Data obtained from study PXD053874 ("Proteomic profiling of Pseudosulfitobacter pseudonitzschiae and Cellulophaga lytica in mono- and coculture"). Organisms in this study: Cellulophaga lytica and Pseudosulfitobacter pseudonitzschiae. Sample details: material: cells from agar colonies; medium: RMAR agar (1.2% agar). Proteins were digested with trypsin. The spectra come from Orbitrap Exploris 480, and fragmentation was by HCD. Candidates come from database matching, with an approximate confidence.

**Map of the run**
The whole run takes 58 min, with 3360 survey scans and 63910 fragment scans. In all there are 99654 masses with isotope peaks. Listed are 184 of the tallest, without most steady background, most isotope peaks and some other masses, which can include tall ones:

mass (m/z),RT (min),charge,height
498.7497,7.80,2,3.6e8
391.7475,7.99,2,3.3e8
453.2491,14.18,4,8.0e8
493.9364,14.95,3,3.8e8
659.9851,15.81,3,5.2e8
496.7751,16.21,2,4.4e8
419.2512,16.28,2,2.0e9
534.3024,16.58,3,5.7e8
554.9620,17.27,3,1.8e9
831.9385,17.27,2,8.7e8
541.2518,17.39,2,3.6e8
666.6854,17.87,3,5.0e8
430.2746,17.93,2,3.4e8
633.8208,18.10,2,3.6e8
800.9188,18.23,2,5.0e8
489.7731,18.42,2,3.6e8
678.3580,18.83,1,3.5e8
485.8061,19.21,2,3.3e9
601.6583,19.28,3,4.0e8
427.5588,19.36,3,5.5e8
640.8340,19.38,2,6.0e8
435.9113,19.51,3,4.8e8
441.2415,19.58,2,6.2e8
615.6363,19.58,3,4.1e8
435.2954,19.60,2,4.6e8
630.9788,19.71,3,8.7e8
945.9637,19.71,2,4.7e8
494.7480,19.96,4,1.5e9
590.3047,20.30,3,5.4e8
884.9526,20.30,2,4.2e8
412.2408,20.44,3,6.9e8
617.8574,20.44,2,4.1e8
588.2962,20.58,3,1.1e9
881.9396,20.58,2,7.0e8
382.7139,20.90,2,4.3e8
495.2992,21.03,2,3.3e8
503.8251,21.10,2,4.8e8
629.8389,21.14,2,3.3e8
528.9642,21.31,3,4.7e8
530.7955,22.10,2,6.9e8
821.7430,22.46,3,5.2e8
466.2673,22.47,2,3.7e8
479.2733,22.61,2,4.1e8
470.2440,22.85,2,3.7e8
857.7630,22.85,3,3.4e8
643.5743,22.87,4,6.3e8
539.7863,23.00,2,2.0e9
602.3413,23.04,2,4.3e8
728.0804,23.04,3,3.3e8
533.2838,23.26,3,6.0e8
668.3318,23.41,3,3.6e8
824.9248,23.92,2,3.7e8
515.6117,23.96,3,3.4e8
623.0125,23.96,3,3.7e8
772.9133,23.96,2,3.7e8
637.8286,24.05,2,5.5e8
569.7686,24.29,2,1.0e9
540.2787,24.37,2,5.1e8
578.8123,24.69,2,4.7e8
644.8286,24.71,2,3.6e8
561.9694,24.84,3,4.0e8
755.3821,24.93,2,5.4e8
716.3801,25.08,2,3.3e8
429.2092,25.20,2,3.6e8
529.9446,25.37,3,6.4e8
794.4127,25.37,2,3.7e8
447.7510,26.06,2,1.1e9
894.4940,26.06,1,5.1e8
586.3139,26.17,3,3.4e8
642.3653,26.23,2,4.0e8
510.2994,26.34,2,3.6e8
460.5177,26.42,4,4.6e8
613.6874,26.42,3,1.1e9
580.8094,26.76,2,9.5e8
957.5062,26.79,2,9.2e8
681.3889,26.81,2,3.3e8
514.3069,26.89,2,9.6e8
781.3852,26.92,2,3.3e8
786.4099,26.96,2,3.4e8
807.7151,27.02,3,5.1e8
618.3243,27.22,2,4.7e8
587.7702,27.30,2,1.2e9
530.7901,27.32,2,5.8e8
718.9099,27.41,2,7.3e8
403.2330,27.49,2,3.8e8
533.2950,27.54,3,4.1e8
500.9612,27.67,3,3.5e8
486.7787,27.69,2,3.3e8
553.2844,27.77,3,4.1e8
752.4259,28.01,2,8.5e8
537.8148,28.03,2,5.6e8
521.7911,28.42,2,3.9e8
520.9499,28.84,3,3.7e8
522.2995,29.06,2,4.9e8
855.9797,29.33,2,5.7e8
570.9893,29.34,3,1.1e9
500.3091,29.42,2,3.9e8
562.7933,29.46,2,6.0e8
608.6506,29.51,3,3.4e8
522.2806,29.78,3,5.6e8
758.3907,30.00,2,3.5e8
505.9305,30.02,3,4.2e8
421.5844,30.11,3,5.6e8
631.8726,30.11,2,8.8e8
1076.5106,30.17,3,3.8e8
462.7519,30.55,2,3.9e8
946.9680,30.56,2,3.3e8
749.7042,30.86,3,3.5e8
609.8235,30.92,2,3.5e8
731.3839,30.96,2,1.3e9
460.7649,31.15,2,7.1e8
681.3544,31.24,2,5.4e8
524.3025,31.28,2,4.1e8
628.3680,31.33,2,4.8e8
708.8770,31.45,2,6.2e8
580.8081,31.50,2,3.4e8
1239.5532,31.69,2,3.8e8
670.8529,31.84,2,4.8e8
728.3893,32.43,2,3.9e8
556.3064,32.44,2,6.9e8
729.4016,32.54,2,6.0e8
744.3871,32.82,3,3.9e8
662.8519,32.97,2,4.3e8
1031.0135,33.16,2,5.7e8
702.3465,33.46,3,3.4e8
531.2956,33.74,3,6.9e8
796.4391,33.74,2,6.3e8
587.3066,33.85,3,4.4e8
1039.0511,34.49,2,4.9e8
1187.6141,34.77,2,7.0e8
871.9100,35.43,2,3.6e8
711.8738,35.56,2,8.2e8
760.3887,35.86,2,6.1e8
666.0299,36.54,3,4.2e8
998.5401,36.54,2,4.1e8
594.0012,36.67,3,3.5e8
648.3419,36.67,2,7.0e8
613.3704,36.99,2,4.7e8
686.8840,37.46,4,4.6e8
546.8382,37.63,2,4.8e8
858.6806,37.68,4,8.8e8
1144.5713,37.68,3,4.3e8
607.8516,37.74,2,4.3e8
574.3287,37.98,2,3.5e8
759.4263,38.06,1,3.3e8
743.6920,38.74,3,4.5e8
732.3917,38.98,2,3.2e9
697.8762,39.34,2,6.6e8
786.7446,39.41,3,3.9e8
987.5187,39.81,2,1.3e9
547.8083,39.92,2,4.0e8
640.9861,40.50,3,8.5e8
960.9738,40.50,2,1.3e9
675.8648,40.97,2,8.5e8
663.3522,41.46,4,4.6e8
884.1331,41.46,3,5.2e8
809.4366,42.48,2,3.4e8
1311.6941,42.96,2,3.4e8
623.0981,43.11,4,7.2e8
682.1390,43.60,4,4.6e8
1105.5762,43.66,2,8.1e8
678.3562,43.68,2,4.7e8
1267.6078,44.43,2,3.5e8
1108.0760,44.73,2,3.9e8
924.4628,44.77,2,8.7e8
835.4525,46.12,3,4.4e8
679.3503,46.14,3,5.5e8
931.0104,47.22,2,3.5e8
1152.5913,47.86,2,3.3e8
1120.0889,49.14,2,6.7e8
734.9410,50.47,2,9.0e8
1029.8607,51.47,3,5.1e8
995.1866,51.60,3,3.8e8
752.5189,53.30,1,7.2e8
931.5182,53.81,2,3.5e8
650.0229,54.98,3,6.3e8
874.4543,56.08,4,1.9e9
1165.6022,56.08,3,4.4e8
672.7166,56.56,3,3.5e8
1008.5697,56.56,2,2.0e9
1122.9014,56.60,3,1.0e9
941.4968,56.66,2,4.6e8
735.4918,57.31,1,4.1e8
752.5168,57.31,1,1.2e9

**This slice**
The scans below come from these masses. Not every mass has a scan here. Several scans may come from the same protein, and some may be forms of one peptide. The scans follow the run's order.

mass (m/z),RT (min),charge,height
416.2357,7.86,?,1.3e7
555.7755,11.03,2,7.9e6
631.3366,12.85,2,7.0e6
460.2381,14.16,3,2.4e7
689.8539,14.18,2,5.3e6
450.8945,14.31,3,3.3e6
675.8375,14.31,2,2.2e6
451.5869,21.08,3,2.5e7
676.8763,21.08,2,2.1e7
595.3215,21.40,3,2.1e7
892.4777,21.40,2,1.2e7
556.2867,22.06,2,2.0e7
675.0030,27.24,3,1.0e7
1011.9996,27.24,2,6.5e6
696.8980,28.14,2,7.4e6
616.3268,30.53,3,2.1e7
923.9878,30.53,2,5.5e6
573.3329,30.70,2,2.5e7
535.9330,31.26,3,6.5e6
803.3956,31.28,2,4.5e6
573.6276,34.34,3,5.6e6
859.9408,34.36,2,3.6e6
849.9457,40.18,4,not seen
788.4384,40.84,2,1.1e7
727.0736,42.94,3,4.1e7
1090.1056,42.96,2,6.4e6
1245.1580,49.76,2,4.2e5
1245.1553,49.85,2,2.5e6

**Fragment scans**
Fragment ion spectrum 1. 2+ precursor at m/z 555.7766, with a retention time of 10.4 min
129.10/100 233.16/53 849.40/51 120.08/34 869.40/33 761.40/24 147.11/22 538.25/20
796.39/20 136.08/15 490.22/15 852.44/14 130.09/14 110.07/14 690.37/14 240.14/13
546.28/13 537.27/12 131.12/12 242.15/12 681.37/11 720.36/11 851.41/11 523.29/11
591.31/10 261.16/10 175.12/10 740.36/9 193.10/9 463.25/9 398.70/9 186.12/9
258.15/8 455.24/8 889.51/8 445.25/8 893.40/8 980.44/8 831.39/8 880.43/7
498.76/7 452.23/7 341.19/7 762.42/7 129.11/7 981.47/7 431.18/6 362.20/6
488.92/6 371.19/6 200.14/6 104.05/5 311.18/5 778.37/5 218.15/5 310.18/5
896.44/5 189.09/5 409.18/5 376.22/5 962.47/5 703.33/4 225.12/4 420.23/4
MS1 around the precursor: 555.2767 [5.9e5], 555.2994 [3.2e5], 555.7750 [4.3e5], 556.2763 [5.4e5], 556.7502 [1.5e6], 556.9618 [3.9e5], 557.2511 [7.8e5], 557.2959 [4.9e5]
Best candidate: LQENYTNTK (secure)
Protein: Glucose-6-phosphate isomerase (pgi, F0REV5)
Marked peaks:
129.10,y1-H2O+
130.09,y1-NH3+
136.08,immonium Y
147.11,y1+
225.12,b2-NH3+
242.15,b2+
362.20,y3+
371.19,b3+
463.25,y4+
490.22,y8-H2O++
740.36,y6+
869.40,y7+
980.44,y8-NH3+

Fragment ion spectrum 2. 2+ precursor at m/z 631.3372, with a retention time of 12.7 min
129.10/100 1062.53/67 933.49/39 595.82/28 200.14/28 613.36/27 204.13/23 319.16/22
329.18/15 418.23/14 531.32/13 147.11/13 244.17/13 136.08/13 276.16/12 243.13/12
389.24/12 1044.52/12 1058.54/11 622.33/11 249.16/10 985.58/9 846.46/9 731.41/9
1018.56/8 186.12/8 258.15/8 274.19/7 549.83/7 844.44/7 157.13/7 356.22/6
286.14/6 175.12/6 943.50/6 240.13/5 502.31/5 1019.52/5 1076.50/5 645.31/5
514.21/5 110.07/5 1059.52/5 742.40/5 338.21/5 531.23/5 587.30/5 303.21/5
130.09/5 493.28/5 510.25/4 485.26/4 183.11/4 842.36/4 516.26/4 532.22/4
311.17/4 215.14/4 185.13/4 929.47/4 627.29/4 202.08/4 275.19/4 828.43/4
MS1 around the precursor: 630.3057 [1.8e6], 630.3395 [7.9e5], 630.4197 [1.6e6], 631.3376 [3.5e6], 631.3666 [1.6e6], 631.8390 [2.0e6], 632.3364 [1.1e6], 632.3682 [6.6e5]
Best candidate: AKESDTVLVDGK (secure)
Protein: Glucose-6-phosphate isomerase (pgi, F0REV5)
Marked peaks:
129.10,y1-H2O+
130.09,y1-NH3+
147.11,y1+
183.11,b2-NH3+
186.12,y2-H2O+
200.14,b2+
204.13,y2+
240.13,internal KE-H2O
258.15,internal KE
311.17,b3-H2O+
319.16,y3+
329.18,b3+
418.23,y4+
514.21,b5-NH3+
587.30,y11-NH3++
595.82,y11++
613.36,y6-NH3+
622.33,precursor-H2O++
844.44,b8+
846.46,y8+
933.49,y9+
1044.52,y10-H2O+
1058.54,b10+
1062.53,y10+

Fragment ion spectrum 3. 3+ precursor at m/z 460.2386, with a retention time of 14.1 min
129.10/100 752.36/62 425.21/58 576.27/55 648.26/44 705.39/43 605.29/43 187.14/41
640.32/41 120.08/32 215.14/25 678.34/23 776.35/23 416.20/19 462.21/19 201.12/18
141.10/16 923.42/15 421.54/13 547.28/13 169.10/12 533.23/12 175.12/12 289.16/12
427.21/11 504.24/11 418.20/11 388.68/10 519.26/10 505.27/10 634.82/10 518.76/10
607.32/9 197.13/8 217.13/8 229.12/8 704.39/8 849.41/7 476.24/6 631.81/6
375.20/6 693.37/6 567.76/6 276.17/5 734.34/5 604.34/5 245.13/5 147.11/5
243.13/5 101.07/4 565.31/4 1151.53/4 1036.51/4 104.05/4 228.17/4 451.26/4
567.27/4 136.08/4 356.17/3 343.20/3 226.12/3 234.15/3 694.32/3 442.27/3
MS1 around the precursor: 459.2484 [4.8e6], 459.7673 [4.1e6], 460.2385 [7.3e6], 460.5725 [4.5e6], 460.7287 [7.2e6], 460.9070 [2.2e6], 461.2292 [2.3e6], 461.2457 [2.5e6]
Best candidate: VKDLFKDDENR (secure)
Protein: Glucose-6-phosphate isomerase (pgi, F0REV5)
Marked peaks:
120.08,immonium F
175.12,y1+
228.17,b2+
289.16,y2+
343.20,b3+
388.68,y6++
418.20,y3+
427.21,y10+++
462.21,y7++
518.76,y8++
519.26,y8++ 13C
533.23,y4+
567.27,y9-H2O++
567.76,y9-NH3++
576.27,y9++
640.32,y10++
648.26,y5+
776.35,y6+
923.42,y7+
1036.51,y8+
1151.53,y9+

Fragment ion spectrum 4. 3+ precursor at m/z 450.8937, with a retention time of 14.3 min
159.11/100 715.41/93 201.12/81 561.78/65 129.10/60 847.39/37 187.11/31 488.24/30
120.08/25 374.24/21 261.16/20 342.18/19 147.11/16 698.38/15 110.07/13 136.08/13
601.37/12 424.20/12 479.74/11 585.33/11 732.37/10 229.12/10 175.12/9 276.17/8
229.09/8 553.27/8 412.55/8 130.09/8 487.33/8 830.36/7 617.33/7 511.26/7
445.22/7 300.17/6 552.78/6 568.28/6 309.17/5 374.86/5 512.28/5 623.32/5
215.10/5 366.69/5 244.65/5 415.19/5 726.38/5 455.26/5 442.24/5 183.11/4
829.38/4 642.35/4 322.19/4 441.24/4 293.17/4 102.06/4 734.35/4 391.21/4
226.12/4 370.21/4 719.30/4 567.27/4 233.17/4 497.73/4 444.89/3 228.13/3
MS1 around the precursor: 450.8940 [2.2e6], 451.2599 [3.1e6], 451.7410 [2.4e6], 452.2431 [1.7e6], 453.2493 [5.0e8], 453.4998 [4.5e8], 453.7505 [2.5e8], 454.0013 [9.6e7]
Best candidate: DLFKDDENRAK (secure)
Protein: Glucose-6-phosphate isomerase (pgi, F0REV5)
Marked peaks:
102.06,immonium E
120.08,immonium F
129.10,y1-H2O+
130.09,y1-NH3+
147.11,y1+
201.12,a2+
229.12,b2+
244.65,y4++
276.17,internal FK
300.17,y5-H2O++
309.17,y5++
366.69,y6++
374.86,y9+++
412.55,y10+++
415.19,y7-H2O++
424.20,y7++
444.89,precursor-H2O+++
445.22,precursor-NH3+++
479.74,y8-NH3++
488.24,y8++
552.78,y9-H2O++
553.27,y9-NH3++
561.78,y9++
567.27,b9++
617.33,y5+
732.37,y6+
734.35,b6+
829.38,y7-H2O+
830.36,y7-NH3+
847.39,y7+

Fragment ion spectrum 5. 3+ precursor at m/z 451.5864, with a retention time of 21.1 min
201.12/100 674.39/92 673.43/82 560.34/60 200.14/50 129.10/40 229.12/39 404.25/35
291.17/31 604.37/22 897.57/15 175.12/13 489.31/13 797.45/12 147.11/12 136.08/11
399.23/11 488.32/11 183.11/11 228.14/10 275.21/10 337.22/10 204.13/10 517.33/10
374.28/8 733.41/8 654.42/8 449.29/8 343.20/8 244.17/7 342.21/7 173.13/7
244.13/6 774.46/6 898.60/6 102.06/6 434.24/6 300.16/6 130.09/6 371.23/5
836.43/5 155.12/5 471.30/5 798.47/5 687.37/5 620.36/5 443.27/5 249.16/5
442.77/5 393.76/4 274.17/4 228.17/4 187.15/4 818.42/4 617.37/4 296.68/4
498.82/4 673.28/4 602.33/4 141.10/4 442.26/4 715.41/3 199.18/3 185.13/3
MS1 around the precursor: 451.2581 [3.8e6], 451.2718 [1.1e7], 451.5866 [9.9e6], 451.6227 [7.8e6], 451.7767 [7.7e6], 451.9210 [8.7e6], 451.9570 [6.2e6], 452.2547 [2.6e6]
Best candidate: IKNYTESIISGK (secure)
Protein: Glucose-6-phosphate isomerase (pgi, F0REV5)
Marked peaks:
102.06,immonium E
129.10,y1-H2O+
130.09,y1-NH3+
136.08,immonium Y
147.11,y1+
204.13,y2+
291.17,y3+
404.25,y4+
517.33,y5+
602.33,b5-H2O+
604.37,y6+
733.41,y7+

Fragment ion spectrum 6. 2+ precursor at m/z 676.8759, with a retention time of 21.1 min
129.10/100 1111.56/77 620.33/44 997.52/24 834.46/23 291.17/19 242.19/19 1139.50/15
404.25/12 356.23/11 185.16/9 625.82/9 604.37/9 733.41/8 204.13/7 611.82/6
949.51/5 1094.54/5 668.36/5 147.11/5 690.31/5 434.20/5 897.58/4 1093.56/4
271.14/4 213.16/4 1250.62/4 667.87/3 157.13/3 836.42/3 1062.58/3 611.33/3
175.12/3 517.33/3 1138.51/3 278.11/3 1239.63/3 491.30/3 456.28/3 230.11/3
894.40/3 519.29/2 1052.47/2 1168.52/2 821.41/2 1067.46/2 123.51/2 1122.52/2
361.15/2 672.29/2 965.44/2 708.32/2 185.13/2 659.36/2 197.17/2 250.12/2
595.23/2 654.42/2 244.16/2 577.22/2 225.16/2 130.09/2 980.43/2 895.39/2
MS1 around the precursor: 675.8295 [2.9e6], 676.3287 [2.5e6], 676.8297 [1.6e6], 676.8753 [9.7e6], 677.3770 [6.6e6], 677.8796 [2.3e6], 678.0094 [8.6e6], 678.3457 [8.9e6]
Same neutral mass as scan 5, in a different charge state and at about the same time. Recurring here: that scan's y1+, y2+, y3+, y4+, y5+, y6+ and y7+.
Best candidate: IKNYTESIISGK (secure)
Protein: Glucose-6-phosphate isomerase (pgi, F0REV5)
Marked peaks:
129.10,y1-H2O+
130.09,y1-NH3+
147.11,y1+
204.13,y2+
225.16,b2-NH3+
242.19,b2+
250.12,internal NY-CO
278.11,internal NY
291.17,y3+
356.23,b3+
404.25,y4+
491.30,a4+
517.33,y5+
519.29,b4+
604.37,y6+
611.33,y11-H2O++
611.82,y11-NH3++
667.87,precursor-H2O++
668.36,precursor-NH3++
733.41,y7+
834.46,y8+
836.42,b7+
949.51,b8+
997.52,y9+
1062.58,b9+
1093.56,y10-H2O+
1094.54,y10-NH3+
1111.56,y10+

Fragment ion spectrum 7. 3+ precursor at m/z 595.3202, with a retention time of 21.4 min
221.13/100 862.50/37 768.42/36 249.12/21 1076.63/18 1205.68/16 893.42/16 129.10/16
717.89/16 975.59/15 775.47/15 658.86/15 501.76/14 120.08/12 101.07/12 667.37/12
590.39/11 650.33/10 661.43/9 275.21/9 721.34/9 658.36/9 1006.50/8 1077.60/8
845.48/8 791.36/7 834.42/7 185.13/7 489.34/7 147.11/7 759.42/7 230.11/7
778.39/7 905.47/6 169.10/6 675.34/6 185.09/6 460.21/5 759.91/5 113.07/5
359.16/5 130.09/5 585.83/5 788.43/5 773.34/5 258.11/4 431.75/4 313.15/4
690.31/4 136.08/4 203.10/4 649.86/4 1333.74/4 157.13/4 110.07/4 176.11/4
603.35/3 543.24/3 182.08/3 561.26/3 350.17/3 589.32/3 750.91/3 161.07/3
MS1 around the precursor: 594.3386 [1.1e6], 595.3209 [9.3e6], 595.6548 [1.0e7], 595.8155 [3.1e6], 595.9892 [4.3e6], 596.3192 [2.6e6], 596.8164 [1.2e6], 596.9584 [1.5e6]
Best candidate: TFTTQETLSNATTIKK (secure)
Protein: Glucose-6-phosphate isomerase (pgi, F0REV5)
Marked peaks:
101.07,immonium Q
120.08,immonium F
129.10,y1-H2O+
130.09,y1-NH3+
147.11,y1+
185.09,internal TT-H2O
203.10,internal TT
221.13,a2+
230.11,internal TQ
249.12,b2+
258.11,internal QE
275.21,y2+
350.17,b3+
359.16,internal TQE
431.75,y8++
460.21,internal TTQE
489.34,y4+
589.32,precursor-H2O+++
590.39,y5+
603.35,y11++
658.36,y12-H2O++
658.86,y12-NH3++
661.43,y6+
667.37,y12++
690.31,b6-H2O+
717.89,y13++
759.42,y14-H2O++
759.91,y14-NH3++
768.42,y14++
775.47,y7+
791.36,b7-H2O+
845.48,y8-NH3+
862.50,y8+
975.59,y9+
1076.63,y10+
1205.68,y11+
1333.74,y12+

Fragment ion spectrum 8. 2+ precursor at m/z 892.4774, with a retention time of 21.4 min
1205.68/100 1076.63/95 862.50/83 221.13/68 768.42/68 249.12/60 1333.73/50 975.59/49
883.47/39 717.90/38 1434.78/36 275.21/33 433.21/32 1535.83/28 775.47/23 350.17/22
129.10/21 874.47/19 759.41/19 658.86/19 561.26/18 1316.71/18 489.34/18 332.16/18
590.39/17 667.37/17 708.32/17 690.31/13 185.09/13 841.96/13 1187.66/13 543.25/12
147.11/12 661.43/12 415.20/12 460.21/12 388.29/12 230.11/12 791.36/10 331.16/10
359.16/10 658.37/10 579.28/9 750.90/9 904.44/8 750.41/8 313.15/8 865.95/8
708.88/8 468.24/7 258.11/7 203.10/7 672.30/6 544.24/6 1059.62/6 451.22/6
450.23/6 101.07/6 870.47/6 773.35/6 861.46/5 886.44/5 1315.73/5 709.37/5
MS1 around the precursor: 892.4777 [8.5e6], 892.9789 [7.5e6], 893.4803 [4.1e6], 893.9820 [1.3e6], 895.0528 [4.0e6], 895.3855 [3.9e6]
The same neutral mass as scan 7, in a different charge state and at about the same time. Shared peaks include scan 7's y8+, y9+, y10+, y11+, y12+, y12++, y13++ and y14++.
Best candidate: TFTTQETLSNATTIKK (secure)
Protein: Glucose-6-phosphate isomerase (pgi, F0REV5)
Marked peaks:
101.07,immonium Q
129.10,y1-H2O+
147.11,y1+
185.09,internal TT-H2O
203.10,internal TT
221.13,a2+
230.11,internal TQ
249.12,b2+
258.11,internal QE
275.21,y2+
313.15,internal TTQ-H2O
331.16,internal TTQ
332.16,b3-H2O+
350.17,b3+
359.16,internal TQE
388.29,y3+
433.21,b4-H2O+
451.22,b4+
460.21,internal TTQE
489.34,y4+
561.26,b5-H2O+
579.28,b5+
590.39,y5+
658.37,y12-H2O++
658.86,y12-NH3++
661.43,y6+
667.37,y12++
690.31,b6-H2O+
708.32,b6+
708.88,y13-H2O++
709.37,y13-NH3++
717.90,y13++
759.41,y14-H2O++
768.42,y14++
775.47,y7+
791.36,b7-H2O+
841.96,y15++
862.50,y8+
883.47,precursor-H2O++
904.44,b8-H2O+
975.59,y9+
1059.62,y10-NH3+
1076.63,y10+
1187.66,y11-H2O+
1205.68,y11+
1315.73,y12-H2O+
1316.71,y12-NH3+
1333.73,y12+
1434.78,y13+
1535.83,y14+

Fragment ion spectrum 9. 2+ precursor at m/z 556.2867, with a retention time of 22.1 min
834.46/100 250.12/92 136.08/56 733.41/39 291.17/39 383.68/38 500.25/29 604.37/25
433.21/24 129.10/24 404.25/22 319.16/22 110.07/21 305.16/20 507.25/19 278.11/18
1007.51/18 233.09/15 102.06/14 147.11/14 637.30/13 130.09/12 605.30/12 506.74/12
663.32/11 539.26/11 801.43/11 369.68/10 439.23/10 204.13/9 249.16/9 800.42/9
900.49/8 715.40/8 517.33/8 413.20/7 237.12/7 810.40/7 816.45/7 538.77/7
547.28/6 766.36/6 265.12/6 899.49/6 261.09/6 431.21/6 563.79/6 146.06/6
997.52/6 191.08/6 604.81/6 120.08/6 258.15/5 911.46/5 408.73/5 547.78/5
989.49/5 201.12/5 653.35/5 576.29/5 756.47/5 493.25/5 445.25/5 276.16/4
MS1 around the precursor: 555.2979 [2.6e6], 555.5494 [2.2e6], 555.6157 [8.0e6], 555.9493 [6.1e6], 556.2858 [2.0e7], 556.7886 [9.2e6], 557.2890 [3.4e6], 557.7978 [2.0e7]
Relative to scan 6, this peptide measures about 241.18 Da lighter. Recurring here: that scan's y2+, y3+, y4+, y5+, y6+, y7+, y8+ and y9+. Moved by the same mass: that scan's b4+ to 278.11 (b2+ here).
Best candidate: NYTESIISGK (secure)
Protein: Glucose-6-phosphate isomerase (pgi, F0REV5)
Marked peaks:
102.06,immonium E
129.10,y1-H2O+
130.09,y1-NH3+
136.08,immonium Y
147.11,y1+
201.12,internal SI
204.13,y2+
237.12,internal YT-CO
250.12,a2+
258.15,internal ISG
261.09,b2-NH3+
265.12,internal YT
278.11,b2+
291.17,y3+
404.25,y4+
408.73,y8-H2O++
431.21,internal TESI
517.33,y5+
547.28,precursor-H2O++
547.78,precursor-NH3++
604.37,y6+
715.40,y7-H2O+
733.41,y7+
816.45,y8-H2O+
834.46,y8+
997.52,y9+
Likely also present: RVEDHEVFLTYEK, 3+, precursor 555.62. Ions: y2+ 276.16, b4+ 500.25, b5+ 637.30, y5+ 653.35, y6+ 800.42, y7+ 899.49

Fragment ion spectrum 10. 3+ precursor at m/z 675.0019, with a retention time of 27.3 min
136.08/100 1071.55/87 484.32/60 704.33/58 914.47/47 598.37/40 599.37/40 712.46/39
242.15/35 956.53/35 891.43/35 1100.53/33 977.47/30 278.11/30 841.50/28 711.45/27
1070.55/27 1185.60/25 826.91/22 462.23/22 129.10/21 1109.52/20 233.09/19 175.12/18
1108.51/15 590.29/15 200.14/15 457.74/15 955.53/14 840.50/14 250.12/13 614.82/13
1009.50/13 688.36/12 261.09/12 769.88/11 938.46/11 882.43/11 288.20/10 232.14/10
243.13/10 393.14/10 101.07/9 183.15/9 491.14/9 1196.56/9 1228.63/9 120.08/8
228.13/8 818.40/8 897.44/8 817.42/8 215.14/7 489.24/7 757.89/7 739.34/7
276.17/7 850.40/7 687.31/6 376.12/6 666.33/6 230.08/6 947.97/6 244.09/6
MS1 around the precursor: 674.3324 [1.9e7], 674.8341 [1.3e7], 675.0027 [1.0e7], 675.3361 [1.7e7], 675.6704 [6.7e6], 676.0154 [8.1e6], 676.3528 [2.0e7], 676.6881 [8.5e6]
Best candidate: GAIENYFKGEPINQTEGR (secure)
Protein: Glucose-6-phosphate isomerase (pgi, F0REV5)
Marked peaks:
101.07,a2+
120.08,immonium F
136.08,immonium Y
175.12,y1+
200.14,internal IN-CO
215.14,internal IE-CO
228.13,internal IN
232.14,y2+
242.15,b3+
243.13,internal IE
244.09,internal EN
250.12,internal NY-CO
276.17,internal FK
278.11,internal NY
457.74,y8++
462.23,y4+
590.29,y5+
614.82,y11++
687.31,y6-NH3+
704.33,y6+
769.88,y13++
817.42,y7+
818.40,y14-NH3++
826.91,y14++
882.43,y15-H2O++
891.43,y15++
897.44,y8-NH3+
914.47,y8+
947.97,y16++
1100.53,y10+
1109.52,b10+
1228.63,y11+

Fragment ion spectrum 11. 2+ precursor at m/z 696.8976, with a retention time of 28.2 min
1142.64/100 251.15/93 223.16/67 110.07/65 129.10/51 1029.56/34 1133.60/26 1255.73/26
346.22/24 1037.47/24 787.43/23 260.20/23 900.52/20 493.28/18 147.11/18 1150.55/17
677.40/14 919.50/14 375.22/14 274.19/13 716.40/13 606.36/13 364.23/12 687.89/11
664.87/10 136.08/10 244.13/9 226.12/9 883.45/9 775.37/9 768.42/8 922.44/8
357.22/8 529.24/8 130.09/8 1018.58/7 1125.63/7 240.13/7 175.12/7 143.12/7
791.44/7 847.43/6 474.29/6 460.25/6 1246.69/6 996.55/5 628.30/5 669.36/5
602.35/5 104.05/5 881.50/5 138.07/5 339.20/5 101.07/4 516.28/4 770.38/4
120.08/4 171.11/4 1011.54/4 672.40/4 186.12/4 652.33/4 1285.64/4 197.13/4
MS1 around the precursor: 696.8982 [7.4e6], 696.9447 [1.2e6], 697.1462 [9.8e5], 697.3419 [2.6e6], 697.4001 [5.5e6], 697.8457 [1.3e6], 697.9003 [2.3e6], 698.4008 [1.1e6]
Best candidate: HLLELANQVDLK (secure)
Protein: Glucose-6-phosphate isomerase (pgi, F0REV5)
Marked peaks:
101.07,immonium Q
110.07,immonium H
129.10,y1-H2O+
130.09,y1-NH3+
147.11,y1+
223.16,a2+
251.15,b2+
260.20,y2+
339.20,b6++
346.22,b3-H2O+
357.22,y3-H2O+
364.23,b3+
375.22,y3+
460.25,b8++
474.29,y4+
493.28,b4+
602.35,y5+
606.36,b5+
677.40,b6+
687.89,precursor-H2O++
716.40,y6+
787.43,y7+
791.44,b7+
900.52,y8+
919.50,b8+
1011.54,y9-H2O+
1018.58,b9+
1029.56,y9+
1133.60,b10+
1142.64,y10+
1246.69,b11+
1255.73,y11+

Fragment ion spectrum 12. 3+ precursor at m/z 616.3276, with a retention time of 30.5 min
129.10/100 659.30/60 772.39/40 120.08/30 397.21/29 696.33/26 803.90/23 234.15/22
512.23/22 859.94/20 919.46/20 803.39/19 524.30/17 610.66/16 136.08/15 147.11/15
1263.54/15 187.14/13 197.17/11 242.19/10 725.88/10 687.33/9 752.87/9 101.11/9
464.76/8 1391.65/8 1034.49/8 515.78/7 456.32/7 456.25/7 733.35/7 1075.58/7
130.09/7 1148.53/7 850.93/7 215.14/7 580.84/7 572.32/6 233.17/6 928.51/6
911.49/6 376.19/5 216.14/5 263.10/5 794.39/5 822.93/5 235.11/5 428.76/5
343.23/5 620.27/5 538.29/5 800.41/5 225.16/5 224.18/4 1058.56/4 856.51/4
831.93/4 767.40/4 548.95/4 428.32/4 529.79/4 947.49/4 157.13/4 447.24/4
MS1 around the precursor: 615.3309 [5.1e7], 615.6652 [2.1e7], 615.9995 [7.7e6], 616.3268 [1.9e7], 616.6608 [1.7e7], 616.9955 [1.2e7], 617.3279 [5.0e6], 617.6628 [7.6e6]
Best candidate: KLTIKDNDFLFDYSK (secure)
Protein: Glucose-6-phosphate isomerase (pgi, F0REV5)
Marked peaks:
101.11,a1+
120.08,immonium F
129.10,y1-H2O+
130.09,y1-NH3+
136.08,immonium Y
147.11,y1+
187.14,internal LT-CO
215.14,internal LT
216.14,y2-H2O+
224.18,b2-H2O+
225.16,b2-NH3+
234.15,y2+
235.11,internal DF-CO
242.19,b2+
263.10,internal DF
343.23,b3+
376.19,internal DFL
397.21,y3+
428.32,a4+
456.25,b8-NH3++
456.32,b4+
464.76,b8++
512.23,y4+
529.79,b9-NH3++
538.29,b9++
610.66,precursor-NH3+++
659.30,y5+
687.33,y11-H2O++
696.33,y11++
725.88,b12++
752.87,y12++
772.39,y6+
794.39,y13-H2O++
803.39,y13++
803.90,y13++ 13C
850.93,b14++
859.94,y14++
911.49,b8-NH3+
919.46,y7+
928.51,b8+
1034.49,y8+
1058.56,b9-NH3+
1075.58,b9+
1148.53,y9+
1263.54,y10+
1391.65,y11+

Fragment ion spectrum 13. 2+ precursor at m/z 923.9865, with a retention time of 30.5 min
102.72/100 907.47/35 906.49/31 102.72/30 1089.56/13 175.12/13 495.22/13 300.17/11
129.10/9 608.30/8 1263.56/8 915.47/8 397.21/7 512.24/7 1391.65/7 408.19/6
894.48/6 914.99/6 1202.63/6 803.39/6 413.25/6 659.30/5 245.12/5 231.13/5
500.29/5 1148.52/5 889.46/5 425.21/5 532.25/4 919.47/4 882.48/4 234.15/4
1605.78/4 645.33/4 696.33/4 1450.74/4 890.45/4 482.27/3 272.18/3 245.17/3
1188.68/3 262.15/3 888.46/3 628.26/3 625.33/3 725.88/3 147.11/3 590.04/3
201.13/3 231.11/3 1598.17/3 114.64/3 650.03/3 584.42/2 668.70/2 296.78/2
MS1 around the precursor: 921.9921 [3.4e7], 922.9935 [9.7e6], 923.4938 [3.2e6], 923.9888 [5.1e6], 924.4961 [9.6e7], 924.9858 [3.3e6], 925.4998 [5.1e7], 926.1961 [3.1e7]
Same neutral mass as scan 12, in a different charge state and at about the same time. Shared peaks include scan 12's y4+, y5+, y7+, y9+, y10+, y11+, y11++ and y13++.
Best candidate: KLTIKDNDFLFDYSK (secure)
Protein: Glucose-6-phosphate isomerase (pgi, F0REV5)
Marked peaks:
129.10,y1-H2O+
147.11,y1+
234.15,y2+
397.21,y3+
495.22,y4-NH3+
512.24,y4+
584.42,b5+
659.30,y5+
696.33,y11++
725.88,b12++
803.39,y13++
914.99,precursor-H2O++
915.47,precursor-NH3++
919.47,y7+
1148.52,y9+
1188.68,b10+
1263.56,y10+
1391.65,y11+
1450.74,b12+
1605.78,y13+

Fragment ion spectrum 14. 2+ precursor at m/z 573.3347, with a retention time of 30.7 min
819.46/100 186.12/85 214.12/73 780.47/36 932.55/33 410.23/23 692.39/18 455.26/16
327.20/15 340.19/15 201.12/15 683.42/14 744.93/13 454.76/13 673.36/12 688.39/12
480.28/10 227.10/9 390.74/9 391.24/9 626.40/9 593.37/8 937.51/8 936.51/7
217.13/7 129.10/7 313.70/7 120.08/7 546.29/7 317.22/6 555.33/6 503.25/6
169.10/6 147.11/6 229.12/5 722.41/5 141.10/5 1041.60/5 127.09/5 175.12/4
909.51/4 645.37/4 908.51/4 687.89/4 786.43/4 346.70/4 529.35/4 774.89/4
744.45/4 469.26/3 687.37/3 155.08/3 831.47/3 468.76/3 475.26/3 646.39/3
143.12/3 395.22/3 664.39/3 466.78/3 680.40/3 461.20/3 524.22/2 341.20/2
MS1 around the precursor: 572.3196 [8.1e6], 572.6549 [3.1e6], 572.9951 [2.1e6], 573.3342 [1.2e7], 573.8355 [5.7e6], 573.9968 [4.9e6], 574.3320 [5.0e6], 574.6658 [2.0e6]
Best candidate: NVIPEIYAVK (secure)
Protein: Glucose-6-phosphate isomerase (pgi, F0REV5)
Marked peaks:
129.10,y1-H2O+
147.11,y1+
186.12,a2+
214.12,b2+
227.10,internal PE
317.22,y3+
327.20,b3+
340.19,internal IPE
410.23,y7++
466.78,y8++
480.28,y4+
503.25,internal PEIY
593.37,y5+
673.36,internal PEIYAV
722.41,y6+
819.46,y7+
932.55,y8+

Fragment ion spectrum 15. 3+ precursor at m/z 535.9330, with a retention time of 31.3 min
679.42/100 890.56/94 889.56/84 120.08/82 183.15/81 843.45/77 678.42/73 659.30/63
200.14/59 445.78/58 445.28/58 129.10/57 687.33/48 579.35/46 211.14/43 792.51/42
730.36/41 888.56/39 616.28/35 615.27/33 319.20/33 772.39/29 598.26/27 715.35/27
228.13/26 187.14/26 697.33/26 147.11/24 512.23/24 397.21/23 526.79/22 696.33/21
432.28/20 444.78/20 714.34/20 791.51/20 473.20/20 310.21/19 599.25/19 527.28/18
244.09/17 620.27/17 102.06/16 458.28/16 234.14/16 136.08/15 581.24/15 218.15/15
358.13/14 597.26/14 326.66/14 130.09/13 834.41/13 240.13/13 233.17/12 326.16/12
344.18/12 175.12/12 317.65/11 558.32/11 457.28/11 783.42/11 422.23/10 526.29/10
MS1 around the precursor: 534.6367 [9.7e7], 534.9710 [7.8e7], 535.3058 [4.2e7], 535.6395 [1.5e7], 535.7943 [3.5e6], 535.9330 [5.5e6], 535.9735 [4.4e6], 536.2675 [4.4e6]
Compared with scan 13, the neutral mass is about 241.18 Da lighter. Shared peaks include scan 13's y1+, y2+, y3+, y4+, y5+ and y11++.
Best candidate: TIKDNDFLFDYSK (secure)
Protein: Glucose-6-phosphate isomerase (pgi, F0REV5)
Marked peaks:
120.08,immonium F
129.10,y1-H2O+
130.09,y1-NH3+
136.08,immonium Y
147.11,y1+
187.14,a2+
234.14,y2+
397.21,y3+
512.23,y4+
659.30,y5+
687.33,b6+
696.33,y11++
772.39,y6+
834.41,b7+

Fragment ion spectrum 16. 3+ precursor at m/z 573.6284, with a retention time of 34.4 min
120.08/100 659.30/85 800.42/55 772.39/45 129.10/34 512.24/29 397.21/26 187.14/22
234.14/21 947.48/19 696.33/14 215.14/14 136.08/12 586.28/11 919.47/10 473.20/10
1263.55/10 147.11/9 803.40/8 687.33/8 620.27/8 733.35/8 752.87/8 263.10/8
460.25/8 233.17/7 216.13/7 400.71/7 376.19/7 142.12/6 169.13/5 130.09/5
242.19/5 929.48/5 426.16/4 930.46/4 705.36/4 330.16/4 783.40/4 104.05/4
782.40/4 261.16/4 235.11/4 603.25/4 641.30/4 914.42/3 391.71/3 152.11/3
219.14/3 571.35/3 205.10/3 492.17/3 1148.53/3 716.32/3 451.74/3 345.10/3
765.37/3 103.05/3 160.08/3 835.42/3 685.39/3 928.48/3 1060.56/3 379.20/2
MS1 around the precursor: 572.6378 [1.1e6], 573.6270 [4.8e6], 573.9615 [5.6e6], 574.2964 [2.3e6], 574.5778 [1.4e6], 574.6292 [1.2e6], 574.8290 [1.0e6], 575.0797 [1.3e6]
Relative to scan 15, the neutral mass is about 113.09 Da heavier. Shared peaks include that scan's y1+, y2+, y3+, y4+, y5+, y6+ and y11++. Shifted by that mass: that scan's b6+ to 800.42 (b7+ here), b7+ to 947.48 (b8+ here).
Best candidate: LTIKDNDFLFDYSK (secure)
Protein: Glucose-6-phosphate isomerase (pgi, F0REV5)
Marked peaks:
120.08,immonium F
129.10,y1-H2O+
130.09,y1-NH3+
136.08,immonium Y
147.11,y1+
187.14,a2+
215.14,b2+
216.13,y2-H2O+
233.17,internal FL-CO
234.14,y2+
235.11,internal DF-CO
242.19,internal IK
261.16,internal FL
263.10,internal DF
330.16,y5++
345.10,internal DND
376.19,internal DFL
379.20,y3-H2O+
391.71,b7-H2O++
397.21,y3+
400.71,b7++
426.16,internal FDY
473.20,internal KDND
492.17,internal DNDF
512.24,y4+
571.35,b5+
641.30,y5-H2O+
659.30,y5+
685.39,b6+
687.33,y11-H2O++
696.33,y11++
752.87,y12++
772.39,y6+
782.40,b7-H2O+
800.42,b7+
803.40,y13++
929.48,b8-H2O+
930.46,b8-NH3+
947.48,b8+
1148.53,y9+
1263.55,y10+

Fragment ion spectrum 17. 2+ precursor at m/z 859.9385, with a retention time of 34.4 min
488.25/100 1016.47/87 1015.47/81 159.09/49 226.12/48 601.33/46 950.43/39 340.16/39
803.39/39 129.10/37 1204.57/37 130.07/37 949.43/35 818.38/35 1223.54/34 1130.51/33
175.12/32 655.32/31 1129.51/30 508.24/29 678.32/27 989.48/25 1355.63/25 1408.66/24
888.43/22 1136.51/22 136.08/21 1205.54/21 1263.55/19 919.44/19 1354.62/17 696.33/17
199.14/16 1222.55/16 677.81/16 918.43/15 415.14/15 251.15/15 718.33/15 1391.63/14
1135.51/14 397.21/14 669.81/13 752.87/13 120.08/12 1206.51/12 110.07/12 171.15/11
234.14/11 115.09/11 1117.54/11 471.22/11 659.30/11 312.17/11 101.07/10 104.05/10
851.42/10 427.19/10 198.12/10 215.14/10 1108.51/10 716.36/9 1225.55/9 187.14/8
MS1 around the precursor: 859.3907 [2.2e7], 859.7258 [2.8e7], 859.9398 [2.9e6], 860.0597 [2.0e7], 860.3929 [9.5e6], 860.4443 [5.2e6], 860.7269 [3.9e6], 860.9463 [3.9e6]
The same neutral mass as scan 16, in a different charge state and at about the same time. Shared peaks include that scan's b2+, y2+, y3+, y5+, y10+, y11++, y12++ and y13++.
Best candidate: LTIKDNDFLFDYSK (secure)
Protein: Glucose-6-phosphate isomerase (pgi, F0REV5)
Marked peaks:
120.08,immonium F
129.10,y1-H2O+
136.08,immonium Y
187.14,a2+
215.14,b2+
234.14,y2+
397.21,y3+
659.30,y5+
696.33,y11++
752.87,y12++
803.39,y13++
851.42,precursor-NH3++
1016.47,y8-H2O+
1130.51,y9-H2O+
1263.55,y10+
Likely also present: HLEQFYMWSPQNPDSDIPTDR, 3+, precursor 859.39. Ions: y1+ 175.12, b2+ 251.15, y4+ 488.25, y5+ 601.33, b5+ 655.32, y6+ 716.36, b6+ 818.38, b7+ 949.43, y9+ 1015.47, y10+ 1129.51, b8+ 1135.51, y12+ 1354.62

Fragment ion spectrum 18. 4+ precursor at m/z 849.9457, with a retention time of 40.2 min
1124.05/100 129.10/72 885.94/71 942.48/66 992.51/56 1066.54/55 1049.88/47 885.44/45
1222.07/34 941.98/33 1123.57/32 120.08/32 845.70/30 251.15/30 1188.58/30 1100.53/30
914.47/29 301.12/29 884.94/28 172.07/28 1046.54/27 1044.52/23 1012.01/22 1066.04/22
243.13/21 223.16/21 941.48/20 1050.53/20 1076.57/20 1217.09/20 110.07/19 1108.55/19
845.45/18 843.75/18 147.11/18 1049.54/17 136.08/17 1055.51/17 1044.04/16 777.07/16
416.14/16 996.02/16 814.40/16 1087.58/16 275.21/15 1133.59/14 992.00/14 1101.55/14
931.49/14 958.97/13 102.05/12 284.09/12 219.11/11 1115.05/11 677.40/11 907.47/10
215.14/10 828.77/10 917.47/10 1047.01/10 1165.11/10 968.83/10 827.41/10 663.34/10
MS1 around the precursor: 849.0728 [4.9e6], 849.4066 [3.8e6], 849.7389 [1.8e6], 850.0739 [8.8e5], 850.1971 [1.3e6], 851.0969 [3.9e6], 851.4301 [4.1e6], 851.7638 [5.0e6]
Against scan 11, the neutral mass is about 2003.97 Da heavier. Shared peaks include scan 11's b2+, b6+ and b10+.
Best candidate: HLLELANQVDLKGAIENYFKGEPINQTEGR (uncertain)
Protein: Glucose-6-phosphate isomerase (pgi, F0REV5), if the peptide is right
Marked peaks:
102.05,immonium E
110.07,immonium H
120.08,immonium F
136.08,immonium Y
223.16,a2+
251.15,b2+
677.40,b6+
845.45,precursor-H2O++++
845.70,precursor-NH3++++
907.47,y24+++
914.47,y8+
968.83,y26+++
1012.01,y18++
1049.54,y28+++
1049.88,y28+++ 13C
1076.57,b19-NH3++
1100.53,y10+
1123.57,y20-H2O++
1124.05,y20-NH3++
1133.59,b10+

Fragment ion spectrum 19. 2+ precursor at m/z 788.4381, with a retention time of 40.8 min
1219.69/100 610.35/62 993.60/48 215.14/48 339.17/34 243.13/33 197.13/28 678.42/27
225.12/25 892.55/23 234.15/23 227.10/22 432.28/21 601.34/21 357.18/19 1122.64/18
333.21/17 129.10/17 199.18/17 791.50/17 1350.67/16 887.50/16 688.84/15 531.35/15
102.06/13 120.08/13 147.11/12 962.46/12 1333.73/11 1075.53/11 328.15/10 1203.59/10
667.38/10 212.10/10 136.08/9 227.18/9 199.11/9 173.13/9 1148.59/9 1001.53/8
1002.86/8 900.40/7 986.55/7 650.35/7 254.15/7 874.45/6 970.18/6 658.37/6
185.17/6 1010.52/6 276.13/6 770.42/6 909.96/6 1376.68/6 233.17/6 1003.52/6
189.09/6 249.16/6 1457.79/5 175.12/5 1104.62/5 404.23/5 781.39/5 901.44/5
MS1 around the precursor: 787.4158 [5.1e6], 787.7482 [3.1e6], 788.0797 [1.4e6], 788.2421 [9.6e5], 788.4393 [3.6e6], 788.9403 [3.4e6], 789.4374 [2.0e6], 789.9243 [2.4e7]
Best candidate: ELNPETTLFVVVSK (secure)
Protein: Glucose-6-phosphate isomerase (pgi, F0REV5)
Marked peaks:
102.06,a1+
120.08,immonium F
129.10,y1-H2O+
147.11,y1+
199.11,internal PE-CO
212.10,internal NP
215.14,a2+
225.12,b2-H2O+
227.10,internal PE
234.15,y2+
243.13,b2+
328.15,internal PET
333.21,y3+
339.17,b3-H2O+
357.18,b3+
432.28,y4+
531.35,y5+
601.34,y11-H2O++
610.35,y11++
658.37,y12-H2O++
667.38,y12++
678.42,y6+
791.50,y7+
892.55,y8+
993.60,y9+
1104.62,y10-H2O+
1122.64,y10+
1219.69,y11+
1333.73,y12+

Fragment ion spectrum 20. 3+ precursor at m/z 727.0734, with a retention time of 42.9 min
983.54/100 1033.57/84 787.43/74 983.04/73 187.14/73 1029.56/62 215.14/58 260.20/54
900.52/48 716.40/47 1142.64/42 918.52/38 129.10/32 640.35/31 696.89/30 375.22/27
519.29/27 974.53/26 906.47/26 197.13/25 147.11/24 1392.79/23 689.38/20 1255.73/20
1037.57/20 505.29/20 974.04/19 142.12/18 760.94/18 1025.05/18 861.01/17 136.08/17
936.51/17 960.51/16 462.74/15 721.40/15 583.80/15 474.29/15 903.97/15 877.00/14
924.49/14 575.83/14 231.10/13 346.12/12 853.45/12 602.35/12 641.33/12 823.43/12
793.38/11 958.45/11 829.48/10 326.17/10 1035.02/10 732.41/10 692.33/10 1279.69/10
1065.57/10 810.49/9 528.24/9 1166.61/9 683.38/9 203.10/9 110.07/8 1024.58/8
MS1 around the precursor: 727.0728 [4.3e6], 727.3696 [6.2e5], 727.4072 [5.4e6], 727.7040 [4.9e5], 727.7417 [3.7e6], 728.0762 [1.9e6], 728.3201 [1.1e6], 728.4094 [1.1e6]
Compared with scan 11, this peptide measures about 786.42 Da heavier. Shared peaks include that scan's y3+, y4+, y5+, y6+, y8+, y9+, y10+ and y11+. Shifted by that mass, divided by the ion's charge: that scan's b2+ to 1037.57 (b9+ here), b4+ to 1279.69 (b11+ here), b6++ to 732.41 (b13++ here).
Best candidate: ITEDTVKHLLELANQVDLK (secure)
Protein: Glucose-6-phosphate isomerase (pgi, F0REV5)
Marked peaks:
110.07,immonium H
129.10,y1-H2O+
147.11,y1+
187.14,a2+
197.13,b2-H2O+
203.10,internal TE-CO
215.14,b2+
231.10,internal TE
260.20,y2+
326.17,b3-H2O+
346.12,internal TED
375.22,y3+
462.74,b8++
474.29,y4+
519.29,b9++
575.83,b10++
602.35,y5+
640.35,b11++
689.38,y18+++
696.89,b12++
716.40,y6+
721.40,precursor-NH3+++
732.41,b13++
760.94,y13++
810.49,y14++
861.01,y15++
900.52,y8+
906.47,b8-H2O+
918.52,y16++
960.51,b17++
974.04,y17-H2O++
974.53,y17-NH3++
983.04,y17++
983.54,y17++ 13C
1025.05,y18-NH3++
1029.56,y9+
1033.57,y18++
1037.57,b9+
1142.64,y10+
1255.73,y11+
1279.69,b11+

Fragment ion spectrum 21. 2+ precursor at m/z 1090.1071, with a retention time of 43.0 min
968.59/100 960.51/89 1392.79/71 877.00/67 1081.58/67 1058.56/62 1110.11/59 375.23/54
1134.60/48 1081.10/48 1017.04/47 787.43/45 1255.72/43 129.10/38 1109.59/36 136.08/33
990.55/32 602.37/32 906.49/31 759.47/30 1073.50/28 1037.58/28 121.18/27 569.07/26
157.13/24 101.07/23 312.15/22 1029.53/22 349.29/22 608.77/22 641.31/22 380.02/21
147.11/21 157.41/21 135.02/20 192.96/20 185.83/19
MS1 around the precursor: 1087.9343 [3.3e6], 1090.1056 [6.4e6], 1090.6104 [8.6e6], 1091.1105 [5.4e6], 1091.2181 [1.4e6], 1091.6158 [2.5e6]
Same neutral mass as scan 20, in a different charge state and at about the same time. Shared peaks include that scan's b9+, b17++, y1+, y3+ and y11+.
Best candidate: ITEDTVKHLLELANQVDLK (probable)
Protein: Glucose-6-phosphate isomerase (pgi, F0REV5)
Marked peaks:
101.07,immonium Q
129.10,y1-H2O+
147.11,y1+
375.23,y3+
641.31,b6-H2O+
787.43,b7+
906.49,b8-H2O+
960.51,b17++
1017.04,b18++
1037.58,b9+
1081.10,precursor-H2O++
1081.58,precursor-NH3++
1255.72,y11+
1392.79,b12+

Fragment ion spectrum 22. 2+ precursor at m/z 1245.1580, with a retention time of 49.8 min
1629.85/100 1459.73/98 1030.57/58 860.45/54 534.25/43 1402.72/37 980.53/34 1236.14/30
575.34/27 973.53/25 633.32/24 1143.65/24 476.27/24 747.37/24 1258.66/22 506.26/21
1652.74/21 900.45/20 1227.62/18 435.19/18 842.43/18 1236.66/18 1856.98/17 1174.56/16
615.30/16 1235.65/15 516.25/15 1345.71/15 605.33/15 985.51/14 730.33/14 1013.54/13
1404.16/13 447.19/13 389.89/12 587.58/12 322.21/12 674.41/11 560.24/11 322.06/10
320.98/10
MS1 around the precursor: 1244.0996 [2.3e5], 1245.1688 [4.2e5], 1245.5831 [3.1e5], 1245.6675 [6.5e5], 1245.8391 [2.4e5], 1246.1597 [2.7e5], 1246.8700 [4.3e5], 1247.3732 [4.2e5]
Best candidate: AFTDVVNIGIGGSDLGPAMVVESLK (secure)
Protein: Glucose-6-phosphate isomerase (pgi, F0REV5)
Marked peaks:
435.19,b4+
476.27,y4+
506.26,a5+
516.25,b5-H2O+
534.25,b5+
575.34,y5+
605.33,a6+
615.30,b6-H2O+
633.32,b6+
674.41,y6+
730.33,b7-NH3+
747.37,b7+
860.45,b8+
900.45,b9-NH3+
973.53,y9+
1013.54,b10-NH3+
1030.57,b10+
1143.65,y11+
1236.14,precursor-H2O++
1258.66,y12+
1345.71,y13+
1402.72,y14+
1459.73,b15+
1629.85,y17+
1856.98,y19+

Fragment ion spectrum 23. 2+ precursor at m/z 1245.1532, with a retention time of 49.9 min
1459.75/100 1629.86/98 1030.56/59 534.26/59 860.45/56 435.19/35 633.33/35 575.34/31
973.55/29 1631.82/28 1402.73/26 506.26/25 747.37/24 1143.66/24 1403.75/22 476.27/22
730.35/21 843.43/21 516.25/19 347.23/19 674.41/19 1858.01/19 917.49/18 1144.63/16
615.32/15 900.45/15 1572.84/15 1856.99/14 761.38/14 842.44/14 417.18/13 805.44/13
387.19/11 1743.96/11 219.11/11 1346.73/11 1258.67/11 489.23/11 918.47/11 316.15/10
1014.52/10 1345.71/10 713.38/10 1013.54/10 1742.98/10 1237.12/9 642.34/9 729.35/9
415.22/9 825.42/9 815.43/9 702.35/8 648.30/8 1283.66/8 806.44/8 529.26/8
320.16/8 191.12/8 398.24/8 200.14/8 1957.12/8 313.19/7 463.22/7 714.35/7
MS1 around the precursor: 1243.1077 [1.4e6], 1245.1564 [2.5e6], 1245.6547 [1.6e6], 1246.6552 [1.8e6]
Same precursor as scan 22 and at about the same time. Recurring here: scan 22's y6+, y9+, y11+, y12+, y13+, y14+, y17+ and y19+.
Best candidate: AFTDVVNIGIGGSDLGPAMVVESLK (secure)
Protein: Glucose-6-phosphate isomerase (pgi, F0REV5)
Marked peaks:
191.12,a2+
219.11,b2+
313.19,internal VVN
316.15,internal TDV
320.16,b3+
347.23,y3+
398.24,internal NIGI
415.22,internal TDVV
417.18,b4-H2O+
435.19,b4+
463.22,internal FTDV
476.27,y4+
516.25,b5-H2O+
534.26,b5+
575.34,y5+
615.32,b6-H2O+
633.33,b6+
674.41,y6+
729.35,b7-H2O+
730.35,b7-NH3+
747.37,b7+
805.44,y7+
806.44,y17-H2O++
815.43,y17++
842.44,b8-H2O+
843.43,b8-NH3+
860.45,b8+
900.45,b9-NH3+
917.49,b9+
973.55,y9+
1013.54,b10-NH3+
1030.56,b10+
1143.66,y11+
1258.67,y12+
1345.71,y13+
1346.73,y13+ 13C
1402.73,y14+
1459.75,b15+
1572.84,y16+
1629.86,y17+
1856.99,y19+
1858.01,y19+ 13C

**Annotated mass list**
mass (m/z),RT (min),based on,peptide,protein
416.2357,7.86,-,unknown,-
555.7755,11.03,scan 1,LQENYTNTK,pgi
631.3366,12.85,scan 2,AKESDTVLVDGK,pgi
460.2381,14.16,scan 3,VKDLFKDDENR,pgi
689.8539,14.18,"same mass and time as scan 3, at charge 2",VKDLFKDDENR,pgi
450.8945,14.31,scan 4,DLFKDDENRAK,pgi
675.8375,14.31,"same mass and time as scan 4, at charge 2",DLFKDDENRAK,pgi
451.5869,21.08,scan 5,IKNYTESIISGK,pgi
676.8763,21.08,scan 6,IKNYTESIISGK,pgi
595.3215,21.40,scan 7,TFTTQETLSNATTIKK,pgi
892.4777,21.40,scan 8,TFTTQETLSNATTIKK,pgi
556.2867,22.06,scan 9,NYTESIISGK,pgi
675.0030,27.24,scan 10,GAIENYFKGEPINQTEGR,pgi
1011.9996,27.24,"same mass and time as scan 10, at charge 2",GAIENYFKGEPINQTEGR,pgi
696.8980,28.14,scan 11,HLLELANQVDLK,pgi
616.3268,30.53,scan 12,KLTIKDNDFLFDYSK,pgi
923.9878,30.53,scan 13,KLTIKDNDFLFDYSK,pgi
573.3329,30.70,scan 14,NVIPEIYAVK,pgi
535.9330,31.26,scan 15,TIKDNDFLFDYSK,pgi
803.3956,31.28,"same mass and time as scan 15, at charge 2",TIKDNDFLFDYSK,pgi
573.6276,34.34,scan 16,LTIKDNDFLFDYSK,pgi
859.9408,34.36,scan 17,LTIKDNDFLFDYSK,pgi
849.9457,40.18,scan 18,HLLELANQVDLKGAIENYFKGEPINQTEGR (uncertain),"pgi, if the peptide is right"
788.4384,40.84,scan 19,ELNPETTLFVVVSK,pgi
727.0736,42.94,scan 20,ITEDTVKHLLELANQVDLK,pgi
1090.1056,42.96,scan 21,ITEDTVKHLLELANQVDLK,pgi
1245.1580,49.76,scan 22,AFTDVVNIGIGGSDLGPAMVVESLK,pgi
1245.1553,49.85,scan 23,AFTDVVNIGIGGSDLGPAMVVESLK,pgi

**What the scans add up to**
- Scans 1, 2, 3, 4, 5, 6, 7, 8, 9, 10, 11, 12, 13, 14, 15, 16, 17, 19, 20, 21, 22 and 23: 16 peptides of Glucose-6-phosphate isomerase (pgi, F0REV5). These scans cover residues 17-25, 29-56, 59-95, 104-125, 128-139, 147-171 and 196-225 of its 548 residues. Scan 18 may belong here too.